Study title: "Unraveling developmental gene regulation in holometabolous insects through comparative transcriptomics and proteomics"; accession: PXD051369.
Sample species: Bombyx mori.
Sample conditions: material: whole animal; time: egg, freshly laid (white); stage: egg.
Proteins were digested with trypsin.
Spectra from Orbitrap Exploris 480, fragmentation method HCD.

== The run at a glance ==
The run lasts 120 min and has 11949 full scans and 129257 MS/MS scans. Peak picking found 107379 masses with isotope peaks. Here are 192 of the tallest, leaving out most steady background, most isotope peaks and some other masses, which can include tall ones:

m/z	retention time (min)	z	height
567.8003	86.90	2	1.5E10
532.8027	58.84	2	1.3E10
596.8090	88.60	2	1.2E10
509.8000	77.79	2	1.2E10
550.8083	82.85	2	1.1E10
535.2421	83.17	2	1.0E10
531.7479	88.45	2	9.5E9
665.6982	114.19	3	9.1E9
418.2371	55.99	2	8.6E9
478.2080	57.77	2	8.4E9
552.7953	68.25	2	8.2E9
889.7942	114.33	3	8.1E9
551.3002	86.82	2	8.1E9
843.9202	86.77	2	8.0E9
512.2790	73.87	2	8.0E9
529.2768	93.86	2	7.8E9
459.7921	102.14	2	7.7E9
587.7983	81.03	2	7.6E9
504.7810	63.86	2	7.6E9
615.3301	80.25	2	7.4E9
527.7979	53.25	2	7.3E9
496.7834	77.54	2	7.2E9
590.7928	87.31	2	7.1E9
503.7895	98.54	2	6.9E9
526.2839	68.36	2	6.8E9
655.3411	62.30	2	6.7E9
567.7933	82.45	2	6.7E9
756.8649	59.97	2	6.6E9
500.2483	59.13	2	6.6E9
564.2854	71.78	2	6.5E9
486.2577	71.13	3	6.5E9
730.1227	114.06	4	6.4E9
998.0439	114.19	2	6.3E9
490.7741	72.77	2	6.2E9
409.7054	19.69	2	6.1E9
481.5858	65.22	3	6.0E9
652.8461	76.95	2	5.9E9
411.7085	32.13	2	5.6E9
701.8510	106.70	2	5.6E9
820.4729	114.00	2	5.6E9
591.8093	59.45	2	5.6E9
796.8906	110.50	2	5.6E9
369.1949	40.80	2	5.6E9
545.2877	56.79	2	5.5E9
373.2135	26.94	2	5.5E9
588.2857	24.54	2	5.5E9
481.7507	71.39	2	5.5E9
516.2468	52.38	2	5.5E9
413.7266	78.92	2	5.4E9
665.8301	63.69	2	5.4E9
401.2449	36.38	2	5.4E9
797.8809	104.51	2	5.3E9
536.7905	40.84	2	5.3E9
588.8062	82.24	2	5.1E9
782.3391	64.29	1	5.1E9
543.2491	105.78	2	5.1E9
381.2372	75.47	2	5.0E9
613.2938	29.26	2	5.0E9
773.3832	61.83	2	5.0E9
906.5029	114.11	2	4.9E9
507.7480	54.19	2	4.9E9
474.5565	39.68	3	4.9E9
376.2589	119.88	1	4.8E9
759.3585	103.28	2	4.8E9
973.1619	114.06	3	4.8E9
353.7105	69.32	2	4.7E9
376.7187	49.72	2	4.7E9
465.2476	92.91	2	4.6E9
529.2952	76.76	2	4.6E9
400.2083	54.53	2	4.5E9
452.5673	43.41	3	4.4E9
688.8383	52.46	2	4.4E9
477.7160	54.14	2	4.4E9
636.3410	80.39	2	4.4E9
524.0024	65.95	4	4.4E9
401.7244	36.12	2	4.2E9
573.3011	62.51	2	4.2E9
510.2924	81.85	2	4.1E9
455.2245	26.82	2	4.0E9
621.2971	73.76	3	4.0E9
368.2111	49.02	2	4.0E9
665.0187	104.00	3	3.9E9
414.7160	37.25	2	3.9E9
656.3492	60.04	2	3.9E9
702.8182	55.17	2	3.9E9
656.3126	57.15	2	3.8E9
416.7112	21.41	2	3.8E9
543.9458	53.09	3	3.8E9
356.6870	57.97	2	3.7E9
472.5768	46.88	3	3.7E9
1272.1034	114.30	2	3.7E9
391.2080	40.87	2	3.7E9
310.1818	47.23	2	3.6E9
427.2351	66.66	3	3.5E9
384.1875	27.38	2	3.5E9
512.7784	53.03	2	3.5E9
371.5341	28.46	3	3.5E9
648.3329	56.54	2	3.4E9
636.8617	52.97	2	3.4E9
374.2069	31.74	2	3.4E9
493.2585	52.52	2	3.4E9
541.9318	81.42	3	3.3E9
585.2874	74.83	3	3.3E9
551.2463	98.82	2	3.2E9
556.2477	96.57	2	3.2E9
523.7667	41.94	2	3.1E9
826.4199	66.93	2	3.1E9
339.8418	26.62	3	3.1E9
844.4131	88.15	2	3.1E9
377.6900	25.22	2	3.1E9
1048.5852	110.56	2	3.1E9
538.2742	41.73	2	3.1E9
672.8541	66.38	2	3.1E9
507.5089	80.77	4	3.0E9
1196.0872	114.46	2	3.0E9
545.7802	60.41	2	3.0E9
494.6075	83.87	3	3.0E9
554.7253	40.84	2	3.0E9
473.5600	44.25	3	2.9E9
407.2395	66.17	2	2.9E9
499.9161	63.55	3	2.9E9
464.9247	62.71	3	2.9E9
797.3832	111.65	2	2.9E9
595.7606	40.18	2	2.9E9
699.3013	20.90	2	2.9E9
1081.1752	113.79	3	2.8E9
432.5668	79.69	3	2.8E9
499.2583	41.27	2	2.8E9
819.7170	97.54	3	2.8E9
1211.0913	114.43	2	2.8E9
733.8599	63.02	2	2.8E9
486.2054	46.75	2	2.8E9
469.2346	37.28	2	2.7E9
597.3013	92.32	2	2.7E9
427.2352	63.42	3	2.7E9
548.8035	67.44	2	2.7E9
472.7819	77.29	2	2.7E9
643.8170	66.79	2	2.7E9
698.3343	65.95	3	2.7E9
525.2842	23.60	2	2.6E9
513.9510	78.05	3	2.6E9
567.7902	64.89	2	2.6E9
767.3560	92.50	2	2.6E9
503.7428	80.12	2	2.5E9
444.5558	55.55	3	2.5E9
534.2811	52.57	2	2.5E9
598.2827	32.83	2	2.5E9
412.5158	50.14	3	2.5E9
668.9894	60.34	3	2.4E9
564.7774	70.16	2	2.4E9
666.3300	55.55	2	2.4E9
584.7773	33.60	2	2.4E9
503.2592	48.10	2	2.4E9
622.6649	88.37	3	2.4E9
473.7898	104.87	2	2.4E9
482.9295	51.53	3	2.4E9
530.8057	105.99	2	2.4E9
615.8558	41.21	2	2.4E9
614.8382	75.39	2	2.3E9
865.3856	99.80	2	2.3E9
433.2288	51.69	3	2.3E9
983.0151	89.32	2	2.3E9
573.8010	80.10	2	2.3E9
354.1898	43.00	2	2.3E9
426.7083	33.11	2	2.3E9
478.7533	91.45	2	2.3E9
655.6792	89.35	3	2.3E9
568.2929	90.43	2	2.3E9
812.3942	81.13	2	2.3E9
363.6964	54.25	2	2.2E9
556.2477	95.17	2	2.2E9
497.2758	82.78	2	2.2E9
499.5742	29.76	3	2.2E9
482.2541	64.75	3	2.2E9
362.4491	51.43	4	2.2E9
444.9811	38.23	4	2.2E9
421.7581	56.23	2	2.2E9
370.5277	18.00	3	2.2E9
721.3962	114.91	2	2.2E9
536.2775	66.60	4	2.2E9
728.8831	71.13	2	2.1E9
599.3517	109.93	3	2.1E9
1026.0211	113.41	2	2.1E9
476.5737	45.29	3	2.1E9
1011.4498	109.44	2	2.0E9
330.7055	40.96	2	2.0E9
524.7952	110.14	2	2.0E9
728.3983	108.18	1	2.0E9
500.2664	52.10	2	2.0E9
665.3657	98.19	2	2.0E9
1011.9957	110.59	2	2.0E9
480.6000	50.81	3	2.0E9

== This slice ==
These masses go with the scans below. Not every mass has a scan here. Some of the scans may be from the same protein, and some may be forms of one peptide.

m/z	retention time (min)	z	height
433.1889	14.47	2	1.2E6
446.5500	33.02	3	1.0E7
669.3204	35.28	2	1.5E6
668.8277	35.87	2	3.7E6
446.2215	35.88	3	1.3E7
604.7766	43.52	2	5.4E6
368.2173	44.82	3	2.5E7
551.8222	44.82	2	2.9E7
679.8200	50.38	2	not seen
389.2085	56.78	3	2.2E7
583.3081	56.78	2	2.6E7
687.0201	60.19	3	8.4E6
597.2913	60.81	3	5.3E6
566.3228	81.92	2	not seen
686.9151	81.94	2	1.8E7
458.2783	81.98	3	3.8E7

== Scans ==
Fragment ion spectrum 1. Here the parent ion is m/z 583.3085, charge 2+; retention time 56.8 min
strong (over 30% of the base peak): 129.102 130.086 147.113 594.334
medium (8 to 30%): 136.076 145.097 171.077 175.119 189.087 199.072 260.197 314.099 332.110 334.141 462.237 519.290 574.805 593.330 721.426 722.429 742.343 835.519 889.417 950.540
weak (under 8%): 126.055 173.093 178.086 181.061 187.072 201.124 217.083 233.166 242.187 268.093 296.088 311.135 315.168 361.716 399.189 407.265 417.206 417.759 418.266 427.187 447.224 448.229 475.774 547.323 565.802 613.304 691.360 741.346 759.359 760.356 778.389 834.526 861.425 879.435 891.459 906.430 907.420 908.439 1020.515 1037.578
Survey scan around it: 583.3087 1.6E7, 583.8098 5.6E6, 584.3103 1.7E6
Possible peptides:
* ESDLKGEFLK: confident
Protein: Protein disulfide-isomerase (erp57, Q587N3)
Matched peaks: 129.102 is y1-H2O+; 130.086 is y1-NH3+; 147.113 is y1+; 187.072 is int GE; 189.087 is a2+; 199.072 is b2-H2O+; 217.083 is b2+; 242.187 is y2-H2O+; 260.197 is y2+; 314.099 is b3-H2O+; 315.168 is int KGE; 332.110 is b3+; 334.141 is int GEF; 407.265 is y3+; 417.759 is y7++; 427.187 is b4-H2O+; 447.224 is int GEFL; 462.237 is int KGEF; 593.330 is y5+; 721.426 is y6+; 741.346 is b7-H2O+; 759.359 is b7+; 906.430 is b8+

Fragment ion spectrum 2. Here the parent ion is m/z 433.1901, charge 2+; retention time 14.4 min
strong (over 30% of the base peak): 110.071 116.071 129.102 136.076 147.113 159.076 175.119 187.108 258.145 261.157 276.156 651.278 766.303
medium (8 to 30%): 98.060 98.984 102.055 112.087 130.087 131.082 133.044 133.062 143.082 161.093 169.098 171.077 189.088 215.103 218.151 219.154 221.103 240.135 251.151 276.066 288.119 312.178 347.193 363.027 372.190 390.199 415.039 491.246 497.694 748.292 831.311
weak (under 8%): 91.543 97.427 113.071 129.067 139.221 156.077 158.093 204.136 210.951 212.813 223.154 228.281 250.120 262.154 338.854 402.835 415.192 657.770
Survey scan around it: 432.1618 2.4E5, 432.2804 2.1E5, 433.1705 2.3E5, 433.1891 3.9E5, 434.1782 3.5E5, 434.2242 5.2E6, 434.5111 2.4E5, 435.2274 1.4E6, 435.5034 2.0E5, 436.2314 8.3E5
Possible peptides:
* VDC(+57.02)TEGGK: confident
Protein: Protein disulfide-isomerase (erp57, Q587N3)
Matched peaks: 102.055 is immonium E; 129.102 is y1-H2O+; 130.087 is y1-NH3+; 133.044 is immonium C(cam); 147.113 is y1+; 187.108 is a2+; 204.136 is y2+; 215.103 is b2+; 261.157 is y3+; 288.119 is int TEG; 372.190 is y4-H2O+; 390.199 is y4+; 491.246 is y5+; 651.278 is y6+; 748.292 is y7-H2O+; 766.303 is y7+

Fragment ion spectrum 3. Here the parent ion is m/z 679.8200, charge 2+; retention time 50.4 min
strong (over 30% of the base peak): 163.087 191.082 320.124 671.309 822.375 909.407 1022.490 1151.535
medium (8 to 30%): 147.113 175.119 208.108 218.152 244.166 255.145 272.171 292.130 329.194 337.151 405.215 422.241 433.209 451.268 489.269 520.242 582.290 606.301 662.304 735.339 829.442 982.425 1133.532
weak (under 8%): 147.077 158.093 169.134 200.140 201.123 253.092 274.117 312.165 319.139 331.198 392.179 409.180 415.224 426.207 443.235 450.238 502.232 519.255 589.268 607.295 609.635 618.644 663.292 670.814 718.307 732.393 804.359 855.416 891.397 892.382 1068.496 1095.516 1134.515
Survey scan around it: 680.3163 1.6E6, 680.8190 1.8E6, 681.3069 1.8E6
Possible peptides: unassigned

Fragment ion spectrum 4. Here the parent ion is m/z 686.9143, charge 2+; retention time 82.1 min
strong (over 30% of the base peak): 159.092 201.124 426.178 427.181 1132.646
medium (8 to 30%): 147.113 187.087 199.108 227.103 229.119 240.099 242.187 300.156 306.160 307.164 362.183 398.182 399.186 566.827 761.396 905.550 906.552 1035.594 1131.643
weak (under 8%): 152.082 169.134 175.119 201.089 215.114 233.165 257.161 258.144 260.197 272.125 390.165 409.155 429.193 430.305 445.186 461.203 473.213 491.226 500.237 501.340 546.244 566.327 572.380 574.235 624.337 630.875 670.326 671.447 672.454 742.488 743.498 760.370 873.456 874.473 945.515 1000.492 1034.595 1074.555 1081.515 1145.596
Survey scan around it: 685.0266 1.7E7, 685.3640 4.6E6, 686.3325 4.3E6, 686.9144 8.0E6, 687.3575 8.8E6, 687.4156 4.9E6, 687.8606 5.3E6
Possible peptides:
* LKPEYAVAAGLLK: fairly confident
Protein: Protein disulfide-isomerase (erp57, Q587N3)
Matched peaks: 147.113 is y1+; 242.187 is b2+; 260.197 is y2+; 430.305 is y4+; 501.340 is y5+; 566.327 is y11++; 572.380 is y6+; 671.447 is y7+; 742.488 is y8+; 905.550 is y9+; 1034.595 is y10+; 1131.643 is y11+
Further peaks fit a co-eluting peptide: DLAEAIHSYVQK (2+, m/z 687.36): 229.119 is b2+; 300.156 is b3+; 500.237 is b5+; 624.337 is y5+; 761.396 is y6+; 945.515 is y8+; 1074.555 is y9+; 1145.596 is y10+

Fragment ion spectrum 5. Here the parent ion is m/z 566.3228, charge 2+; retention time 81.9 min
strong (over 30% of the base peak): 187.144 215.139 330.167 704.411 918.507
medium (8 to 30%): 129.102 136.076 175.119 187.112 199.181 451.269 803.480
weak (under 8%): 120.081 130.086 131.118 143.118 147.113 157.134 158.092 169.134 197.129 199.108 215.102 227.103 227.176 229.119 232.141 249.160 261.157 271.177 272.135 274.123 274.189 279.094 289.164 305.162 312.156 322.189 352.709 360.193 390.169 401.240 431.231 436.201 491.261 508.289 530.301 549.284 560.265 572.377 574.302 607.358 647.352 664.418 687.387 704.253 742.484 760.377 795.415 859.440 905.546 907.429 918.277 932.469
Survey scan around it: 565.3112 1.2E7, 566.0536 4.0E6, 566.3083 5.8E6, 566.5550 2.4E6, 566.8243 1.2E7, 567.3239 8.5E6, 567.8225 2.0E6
Possible peptides:
* PEYAVAAGLLK: doubtful
Protein: Protein disulfide-isomerase (erp57, Q587N3), if the peptide is right
Matched peaks: 129.102 is y1-H2O+; 130.086 is y1-NH3+; 136.076 is immonium Y; 147.113 is y1+; 199.108 is a2+; 227.103 is b2+; 390.169 is b3+; 572.377 is y6+; 742.484 is y8+; 905.546 is y9+

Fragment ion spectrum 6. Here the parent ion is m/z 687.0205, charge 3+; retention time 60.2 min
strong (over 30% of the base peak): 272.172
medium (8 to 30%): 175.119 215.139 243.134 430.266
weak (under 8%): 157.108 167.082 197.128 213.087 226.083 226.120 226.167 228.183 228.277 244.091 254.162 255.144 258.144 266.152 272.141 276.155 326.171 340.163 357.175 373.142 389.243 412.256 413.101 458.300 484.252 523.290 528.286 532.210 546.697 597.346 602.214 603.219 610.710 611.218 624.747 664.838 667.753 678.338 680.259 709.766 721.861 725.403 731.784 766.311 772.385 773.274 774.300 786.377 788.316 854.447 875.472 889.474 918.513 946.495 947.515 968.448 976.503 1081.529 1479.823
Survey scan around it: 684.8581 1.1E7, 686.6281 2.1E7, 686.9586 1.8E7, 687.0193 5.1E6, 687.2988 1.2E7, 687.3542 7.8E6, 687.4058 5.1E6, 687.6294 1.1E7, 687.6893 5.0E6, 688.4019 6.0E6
Possible peptides:
* LREEVTFAHSSANEVLEK: fairly confident
Protein: Protein disulfide-isomerase (erp57, Q587N3)
Matched peaks: 258.144 is y2-H2O+; 276.155 is y2+; 389.243 is y3+; 528.286 is b4+; 664.838 is b12++; 721.861 is b13++; 786.377 is b14++; 875.472 is b7+; 889.474 is y8+; 918.513 is a8+; 946.495 is b8+; 976.503 is y9+

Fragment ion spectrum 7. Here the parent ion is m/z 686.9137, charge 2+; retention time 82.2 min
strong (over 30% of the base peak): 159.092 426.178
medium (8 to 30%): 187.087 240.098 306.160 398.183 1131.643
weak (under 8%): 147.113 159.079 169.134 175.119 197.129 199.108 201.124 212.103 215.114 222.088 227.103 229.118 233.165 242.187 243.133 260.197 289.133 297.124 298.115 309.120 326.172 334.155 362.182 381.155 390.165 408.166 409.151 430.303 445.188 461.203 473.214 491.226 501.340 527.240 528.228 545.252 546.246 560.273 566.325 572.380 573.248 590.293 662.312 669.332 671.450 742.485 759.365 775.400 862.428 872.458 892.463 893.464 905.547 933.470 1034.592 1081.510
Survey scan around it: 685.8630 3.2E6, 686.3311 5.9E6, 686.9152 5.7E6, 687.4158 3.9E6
The same precursor as scan 4 and at about the same time. The peaks in common include that scan's y5+, y6+, y7+, y8+, y9+, y10+, y11+ and y11++.
Possible peptides:
* LKPEYAVAAGLLK: fairly confident
Protein: Protein disulfide-isomerase (erp57, Q587N3)
Matched peaks: 147.113 is y1+; 242.187 is b2+; 260.197 is y2+; 430.303 is y4+; 501.340 is y5+; 566.325 is y11++; 572.380 is y6+; 671.450 is y7+; 742.485 is y8+; 905.547 is y9+; 1034.592 is y10+; 1131.643 is y11+

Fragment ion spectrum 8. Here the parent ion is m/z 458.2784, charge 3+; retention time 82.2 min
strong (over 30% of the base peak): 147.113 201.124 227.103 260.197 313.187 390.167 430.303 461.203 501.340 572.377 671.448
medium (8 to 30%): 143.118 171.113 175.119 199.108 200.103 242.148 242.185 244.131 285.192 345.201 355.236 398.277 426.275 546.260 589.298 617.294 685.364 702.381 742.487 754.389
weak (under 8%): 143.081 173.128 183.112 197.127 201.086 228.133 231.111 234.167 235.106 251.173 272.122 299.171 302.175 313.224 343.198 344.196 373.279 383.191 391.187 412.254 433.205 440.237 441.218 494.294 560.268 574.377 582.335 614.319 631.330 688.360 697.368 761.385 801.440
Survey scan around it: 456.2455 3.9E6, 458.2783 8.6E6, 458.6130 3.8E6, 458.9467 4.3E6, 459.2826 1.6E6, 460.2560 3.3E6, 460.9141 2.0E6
The same neutral mass as scan 7, in a different charge state and at about the same time. The peaks in common include that scan's b2+, y1+, y2+, y4+, y5+, y6+, y7+ and y8+.
Possible peptides:
* LKPEYAVAAGLLK: confident
Protein: Protein disulfide-isomerase (erp57, Q587N3)
Matched peaks: 147.113 is y1+; 200.103 is int AAG; 242.148 is int AVA; 242.185 is b2+; 251.173 is y5++; 260.197 is y2+; 299.171 is int VAAG; 313.187 is int AVAA; 355.236 is int AGLL; 373.279 is y3+; 390.167 is int PEY; 430.303 is y4+; 461.203 is int PEYA; 501.340 is y5+; 560.268 is int PEYAV; 572.377 is y6+; 614.319 is b5-NH3+; 671.448 is y7+; 685.364 is b6-NH3+; 702.381 is b6+; 742.487 is y8+

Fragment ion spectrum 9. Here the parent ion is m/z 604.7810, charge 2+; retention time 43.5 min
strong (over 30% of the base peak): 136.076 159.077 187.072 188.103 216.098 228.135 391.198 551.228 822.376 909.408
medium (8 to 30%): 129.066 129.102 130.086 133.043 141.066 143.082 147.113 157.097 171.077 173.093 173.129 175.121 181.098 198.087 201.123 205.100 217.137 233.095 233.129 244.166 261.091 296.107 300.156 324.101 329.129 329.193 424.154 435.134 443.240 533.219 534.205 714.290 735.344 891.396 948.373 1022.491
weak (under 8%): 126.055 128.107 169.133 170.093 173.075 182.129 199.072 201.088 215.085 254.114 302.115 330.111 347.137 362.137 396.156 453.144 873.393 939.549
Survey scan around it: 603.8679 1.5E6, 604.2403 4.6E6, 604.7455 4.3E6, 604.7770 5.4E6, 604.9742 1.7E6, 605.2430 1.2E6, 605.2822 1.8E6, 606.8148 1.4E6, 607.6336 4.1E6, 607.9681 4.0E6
Possible peptides:
* GELSSEYNGPR: confident
Protein: Protein disulfide-isomerase (erp57, Q587N3)
Matched peaks: 136.076 is immonium Y; 159.077 is a2+; 175.121 is y1+; 187.072 is b2+; 300.156 is b3+; 329.193 is y3+; 443.240 is y4+; 735.344 is y6+; 822.376 is y7+; 891.396 is y8-H2O+; 909.408 is y8+; 1022.491 is y9+

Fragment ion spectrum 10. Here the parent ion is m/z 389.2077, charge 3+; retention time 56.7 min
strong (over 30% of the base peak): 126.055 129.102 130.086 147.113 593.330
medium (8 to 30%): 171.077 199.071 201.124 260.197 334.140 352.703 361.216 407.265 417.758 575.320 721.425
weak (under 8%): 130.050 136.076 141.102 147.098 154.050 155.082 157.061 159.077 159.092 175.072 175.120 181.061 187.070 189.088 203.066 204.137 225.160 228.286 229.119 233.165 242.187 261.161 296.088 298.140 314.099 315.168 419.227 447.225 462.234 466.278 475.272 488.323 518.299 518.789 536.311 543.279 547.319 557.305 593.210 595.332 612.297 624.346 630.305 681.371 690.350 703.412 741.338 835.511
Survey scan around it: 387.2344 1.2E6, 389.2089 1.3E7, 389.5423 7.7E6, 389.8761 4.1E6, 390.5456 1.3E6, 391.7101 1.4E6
The same neutral mass as scan 1, in a different charge state and at about the same time. Shared peaks include scan 1's y1+, y2+, y3+, y5+, y6+ and y7++.
Possible peptides:
* ESDLKGEFLK: confident
Protein: Protein disulfide-isomerase (erp57, Q587N3)
Matched peaks: 129.102 is y1-H2O+; 130.086 is y1-NH3+; 147.113 is y1+; 159.077 is int GE-CO; 175.072 is int SD-CO; 187.070 is int GE; 189.088 is a2+; 199.071 is b2-H2O+; 201.124 is int DL-CO; 203.066 is int SD; 204.137 is y3++; 229.119 is int DL; 233.165 is int FL-CO; 242.187 is y2-H2O+; 260.197 is y2+; 261.161 is int FL; 314.099 is b3-H2O+; 315.168 is int KGE; 334.140 is int GEF; 352.703 is y6-NH3++; 361.216 is y6++; 407.265 is y3+; 417.758 is y7++; 447.225 is int GEFL; 462.234 is int KGEF; 475.272 is y8++; 518.299 is y4-H2O+; 518.789 is y9++; 536.311 is y4+; 575.320 is y5-H2O+; 593.330 is y5+; 612.297 is b6-H2O+; 630.305 is b6+; 703.412 is y6-H2O+; 721.425 is y6+; 741.338 is b7-H2O+

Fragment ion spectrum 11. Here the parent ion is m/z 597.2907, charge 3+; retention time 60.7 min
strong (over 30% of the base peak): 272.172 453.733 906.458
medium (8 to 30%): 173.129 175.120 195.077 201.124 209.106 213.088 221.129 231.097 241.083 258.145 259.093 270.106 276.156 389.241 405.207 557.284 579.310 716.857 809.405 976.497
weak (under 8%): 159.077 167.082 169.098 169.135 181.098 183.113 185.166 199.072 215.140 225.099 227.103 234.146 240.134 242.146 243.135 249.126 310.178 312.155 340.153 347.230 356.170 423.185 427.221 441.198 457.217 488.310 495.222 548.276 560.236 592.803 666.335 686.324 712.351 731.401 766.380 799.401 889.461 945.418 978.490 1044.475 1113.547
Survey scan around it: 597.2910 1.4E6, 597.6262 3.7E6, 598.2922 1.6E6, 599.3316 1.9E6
Compared with scan 6, this peptide measures about 269.19 Da lighter. The peaks in common include that scan's y2+, y3+, y8+ and y9+. Shifted by that mass: that scan's b4+ to 259.093 (b2+ here).
Possible peptides:
* EEVTFAHSSANEVLEK: confident
Protein: Protein disulfide-isomerase (erp57, Q587N3)
Matched peaks: 231.097 is a2+; 241.083 is b2-H2O+; 258.145 is y2-H2O+; 259.093 is b2+; 276.156 is y2+; 340.153 is b3-H2O+; 356.170 is int FAH; 389.241 is y3+; 441.198 is b4-H2O+; 488.310 is y4+; 548.276 is y10-H2O++; 557.284 is y10++; 592.803 is y11++; 666.335 is y12++; 716.857 is y13++; 731.401 is y6+; 766.380 is y14++; 889.461 is y8+; 976.497 is y9+; 1113.547 is y10+

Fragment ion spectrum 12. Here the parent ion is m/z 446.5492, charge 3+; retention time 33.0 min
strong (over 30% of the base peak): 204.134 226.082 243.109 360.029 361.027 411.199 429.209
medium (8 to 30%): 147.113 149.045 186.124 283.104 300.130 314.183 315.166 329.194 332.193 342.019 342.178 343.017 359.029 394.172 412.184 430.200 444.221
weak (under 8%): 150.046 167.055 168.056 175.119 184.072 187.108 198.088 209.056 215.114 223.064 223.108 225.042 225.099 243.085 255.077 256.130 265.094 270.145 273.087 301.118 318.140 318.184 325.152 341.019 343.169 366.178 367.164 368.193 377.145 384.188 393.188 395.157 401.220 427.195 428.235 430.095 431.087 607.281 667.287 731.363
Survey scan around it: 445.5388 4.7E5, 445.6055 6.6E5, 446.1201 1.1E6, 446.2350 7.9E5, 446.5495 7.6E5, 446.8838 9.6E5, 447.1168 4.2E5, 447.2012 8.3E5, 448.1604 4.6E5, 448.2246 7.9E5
Possible peptides:
* KGELSSEYN(+0.98)GPR: leaning
Protein: Protein disulfide-isomerase (erp57, Q587N3), if the peptide is right
Matched peaks: 175.119 is y1+; 186.124 is b2+; 315.166 is b3+; 329.194 is y3+; 412.184 is y7++; 427.195 is y4-NH3+; 444.221 is y4+; 607.281 is y5+; 731.363 is b7+

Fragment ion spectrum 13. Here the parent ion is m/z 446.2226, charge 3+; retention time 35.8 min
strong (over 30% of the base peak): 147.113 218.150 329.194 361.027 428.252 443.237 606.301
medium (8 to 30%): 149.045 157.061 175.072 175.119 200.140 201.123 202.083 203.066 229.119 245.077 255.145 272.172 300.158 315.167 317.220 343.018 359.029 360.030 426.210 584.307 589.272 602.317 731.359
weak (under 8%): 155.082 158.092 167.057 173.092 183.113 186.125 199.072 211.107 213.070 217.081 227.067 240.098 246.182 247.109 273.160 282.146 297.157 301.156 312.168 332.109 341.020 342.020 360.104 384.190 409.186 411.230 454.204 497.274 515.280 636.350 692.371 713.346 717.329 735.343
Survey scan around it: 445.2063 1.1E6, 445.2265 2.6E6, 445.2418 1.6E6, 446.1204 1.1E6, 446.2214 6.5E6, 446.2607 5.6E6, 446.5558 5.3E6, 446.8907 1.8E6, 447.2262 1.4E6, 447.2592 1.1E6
Against scan 9, the neutral mass is about 128.10 Da heavier. Shared peaks include scan 9's y1+, y3+, y4+ and y6+. Moved by the same mass: scan 9's b2+ to 315.167 (b3+ here), b3+ to 428.252 (b4+ here).
Possible peptides:
* KGELSSEYNGPR: confident
Protein: Protein disulfide-isomerase (erp57, Q587N3)
Matched peaks: 155.082 is int GP; 157.061 is int SS-H2O; 158.092 is y1-NH3+; 175.072 is int SS; 175.119 is y1+; 183.113 is int LS-H2O; 186.125 is b2+; 199.072 is int SE-H2O; 201.123 is int LS; 217.081 is int SE; 255.145 is y2-NH3+; 272.172 is y2+; 282.146 is int GEL-H2O; 297.157 is b3-H2O+; 300.158 is int GEL; 312.168 is y3-NH3+; 315.167 is b3+; 329.194 is y3+; 426.210 is y4-NH3+; 428.252 is b4+; 443.237 is y4+; 497.274 is b5-H2O+; 515.280 is b5+; 584.307 is b6-H2O+; 589.272 is y5-NH3+; 602.317 is b6+; 606.301 is y5+; 713.346 is b7-H2O+; 717.329 is y6-H2O+; 731.359 is b7+; 735.343 is y6+

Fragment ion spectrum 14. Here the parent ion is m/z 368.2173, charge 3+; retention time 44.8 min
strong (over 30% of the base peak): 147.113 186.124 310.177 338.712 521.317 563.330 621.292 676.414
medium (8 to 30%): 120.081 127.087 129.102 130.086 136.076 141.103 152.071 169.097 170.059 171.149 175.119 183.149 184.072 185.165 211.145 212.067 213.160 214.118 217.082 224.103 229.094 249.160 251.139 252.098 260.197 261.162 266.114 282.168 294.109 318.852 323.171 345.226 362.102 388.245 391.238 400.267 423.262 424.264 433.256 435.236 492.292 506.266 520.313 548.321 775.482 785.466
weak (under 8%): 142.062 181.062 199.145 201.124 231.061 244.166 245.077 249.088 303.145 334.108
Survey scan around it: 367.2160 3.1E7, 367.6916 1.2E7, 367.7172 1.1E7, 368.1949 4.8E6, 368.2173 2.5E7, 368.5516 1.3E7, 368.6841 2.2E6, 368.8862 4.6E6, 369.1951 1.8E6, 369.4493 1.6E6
Possible peptides:
* NNVVLYRPK: confident
Protein: Protein disulfide-isomerase (erp57, Q587N3)
Matched peaks: 129.102 is y1-H2O+; 130.086 is y1-NH3+; 136.076 is immonium Y; 147.113 is y1+; 212.067 is b2-NH3+; 229.094 is b2+; 244.166 is y2+; 282.168 is y4++; 338.712 is y5++; 388.245 is y6++; 400.267 is y3+; 433.256 is int LYR; 563.330 is y4+; 676.414 is y5+; 775.482 is y6+

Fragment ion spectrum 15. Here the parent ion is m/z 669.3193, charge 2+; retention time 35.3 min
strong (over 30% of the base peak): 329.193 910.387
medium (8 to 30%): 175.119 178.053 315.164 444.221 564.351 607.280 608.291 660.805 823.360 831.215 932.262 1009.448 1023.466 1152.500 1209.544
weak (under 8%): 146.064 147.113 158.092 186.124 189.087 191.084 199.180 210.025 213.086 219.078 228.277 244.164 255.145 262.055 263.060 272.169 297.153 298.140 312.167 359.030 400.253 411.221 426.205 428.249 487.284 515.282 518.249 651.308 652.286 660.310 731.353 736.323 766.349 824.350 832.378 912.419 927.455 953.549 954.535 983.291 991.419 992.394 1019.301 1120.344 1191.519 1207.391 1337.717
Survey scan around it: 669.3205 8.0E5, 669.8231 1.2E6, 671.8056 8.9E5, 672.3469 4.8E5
Compared with scan 13, this peptide measures about 0.98 Da heavier. Recurring here: that scan's b2+, b3+, b4+, b5+, b7+, y1+, y2+ and y3+. Moved by the same mass: scan 13's y4+ to 444.221, y5+ to 607.280, y6+ to 736.323.
Possible peptides:
* KGELSSEYN(+0.98)GPR: confident
Protein: Protein disulfide-isomerase (erp57, Q587N3)
Matched peaks: 158.092 is y1-NH3+; 175.119 is y1+; 186.124 is b2+; 255.145 is y2-NH3+; 272.169 is y2+; 297.153 is b3-H2O+; 298.140 is b3-NH3+; 312.167 is y3-NH3+; 315.164 is b3+; 329.193 is y3+; 400.253 is a4+; 411.221 is b4-NH3+; 428.249 is b4+; 444.221 is y4+; 487.284 is a5+; 515.282 is b5+; 607.280 is y5+; 660.310 is precursor-H2O++; 660.805 is precursor-NH3++; 731.353 is b7+; 736.323 is y6+; 823.360 is y7+; 910.387 is y8+; 991.419 is b9-H2O+; 1009.448 is b9+; 1023.466 is y9+; 1152.500 is y10+; 1191.519 is y11-H2O+; 1209.544 is y11+

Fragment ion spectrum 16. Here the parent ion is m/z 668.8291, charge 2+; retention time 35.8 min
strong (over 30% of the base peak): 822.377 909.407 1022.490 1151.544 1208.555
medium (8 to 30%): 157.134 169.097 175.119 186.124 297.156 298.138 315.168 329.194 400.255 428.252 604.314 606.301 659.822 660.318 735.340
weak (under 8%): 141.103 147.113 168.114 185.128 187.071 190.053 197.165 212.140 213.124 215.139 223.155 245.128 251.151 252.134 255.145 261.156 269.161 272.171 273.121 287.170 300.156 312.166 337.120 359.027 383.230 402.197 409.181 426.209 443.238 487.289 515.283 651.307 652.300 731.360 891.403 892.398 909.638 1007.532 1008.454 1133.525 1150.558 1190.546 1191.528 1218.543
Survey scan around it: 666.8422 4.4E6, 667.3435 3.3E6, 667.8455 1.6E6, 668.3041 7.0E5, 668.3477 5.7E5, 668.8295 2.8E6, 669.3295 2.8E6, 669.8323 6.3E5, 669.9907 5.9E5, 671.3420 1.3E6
The same neutral mass as scan 13, in a different charge state and at about the same time. The peaks in common include scan 13's b5+, b7+, y1+, y2+, y3+, y4+, y5+ and y6+.
Possible peptides:
* KGELSSEYNGPR: confident
Protein: Protein disulfide-isomerase (erp57, Q587N3)
Matched peaks: 168.114 is b2-H2O+; 169.097 is b2-NH3+; 175.119 is y1+; 186.124 is b2+; 187.071 is int GE; 255.145 is y2-NH3+; 272.171 is y2+; 287.170 is a3+; 297.156 is b3-H2O+; 298.138 is b3-NH3+; 300.156 is int GEL; 312.166 is y3-NH3+; 315.168 is b3+; 329.194 is y3+; 400.255 is a4+; 426.209 is y4-NH3+; 428.252 is b4+; 443.238 is y4+; 487.289 is a5+; 515.283 is b5+; 606.301 is y5+; 659.822 is precursor-H2O++; 660.318 is precursor-NH3++; 731.360 is b7+; 735.340 is y6+; 822.377 is y7+; 891.403 is y8-H2O+; 909.407 is y8+; 1022.490 is y9+; 1133.525 is y10-H2O+; 1151.544 is y10+; 1190.546 is y11-H2O+; 1191.528 is y11-NH3+; 1208.555 is y11+

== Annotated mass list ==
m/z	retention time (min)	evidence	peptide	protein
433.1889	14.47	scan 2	VDC(+57.02)TEGGK	erp57
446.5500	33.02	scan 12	KGELSSEYN(+0.98)GPR (uncertain)	erp57, if the peptide is right
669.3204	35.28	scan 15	KGELSSEYN(+0.98)GPR	erp57
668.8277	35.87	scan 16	KGELSSEYNGPR	erp57
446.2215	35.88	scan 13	KGELSSEYNGPR	erp57
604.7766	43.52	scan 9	GELSSEYNGPR	erp57
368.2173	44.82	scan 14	NNVVLYRPK	erp57
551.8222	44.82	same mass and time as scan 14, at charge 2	NNVVLYRPK	erp57
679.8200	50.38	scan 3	unknown	-
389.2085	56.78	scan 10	ESDLKGEFLK	erp57
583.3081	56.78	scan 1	ESDLKGEFLK	erp57
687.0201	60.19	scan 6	LREEVTFAHSSANEVLEK	erp57
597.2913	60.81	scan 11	EEVTFAHSSANEVLEK	erp57
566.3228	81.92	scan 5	PEYAVAAGLLK (only a guess)	erp57, if the peptide is right
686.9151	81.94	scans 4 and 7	LKPEYAVAAGLLK	erp57
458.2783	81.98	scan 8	LKPEYAVAAGLLK	erp57

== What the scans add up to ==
- Scans 1, 2, 4, 6, 7, 8, 9, 10, 11, 13, 14, 15 and 16: 8 peptides of Protein disulfide-isomerase (erp57, Q587N3). These scans cover residues 57-69, 80-87, 106-117, 161-170, 175-192 and 197-205 of its 491 residues. Scans 5 and 12 may belong here too.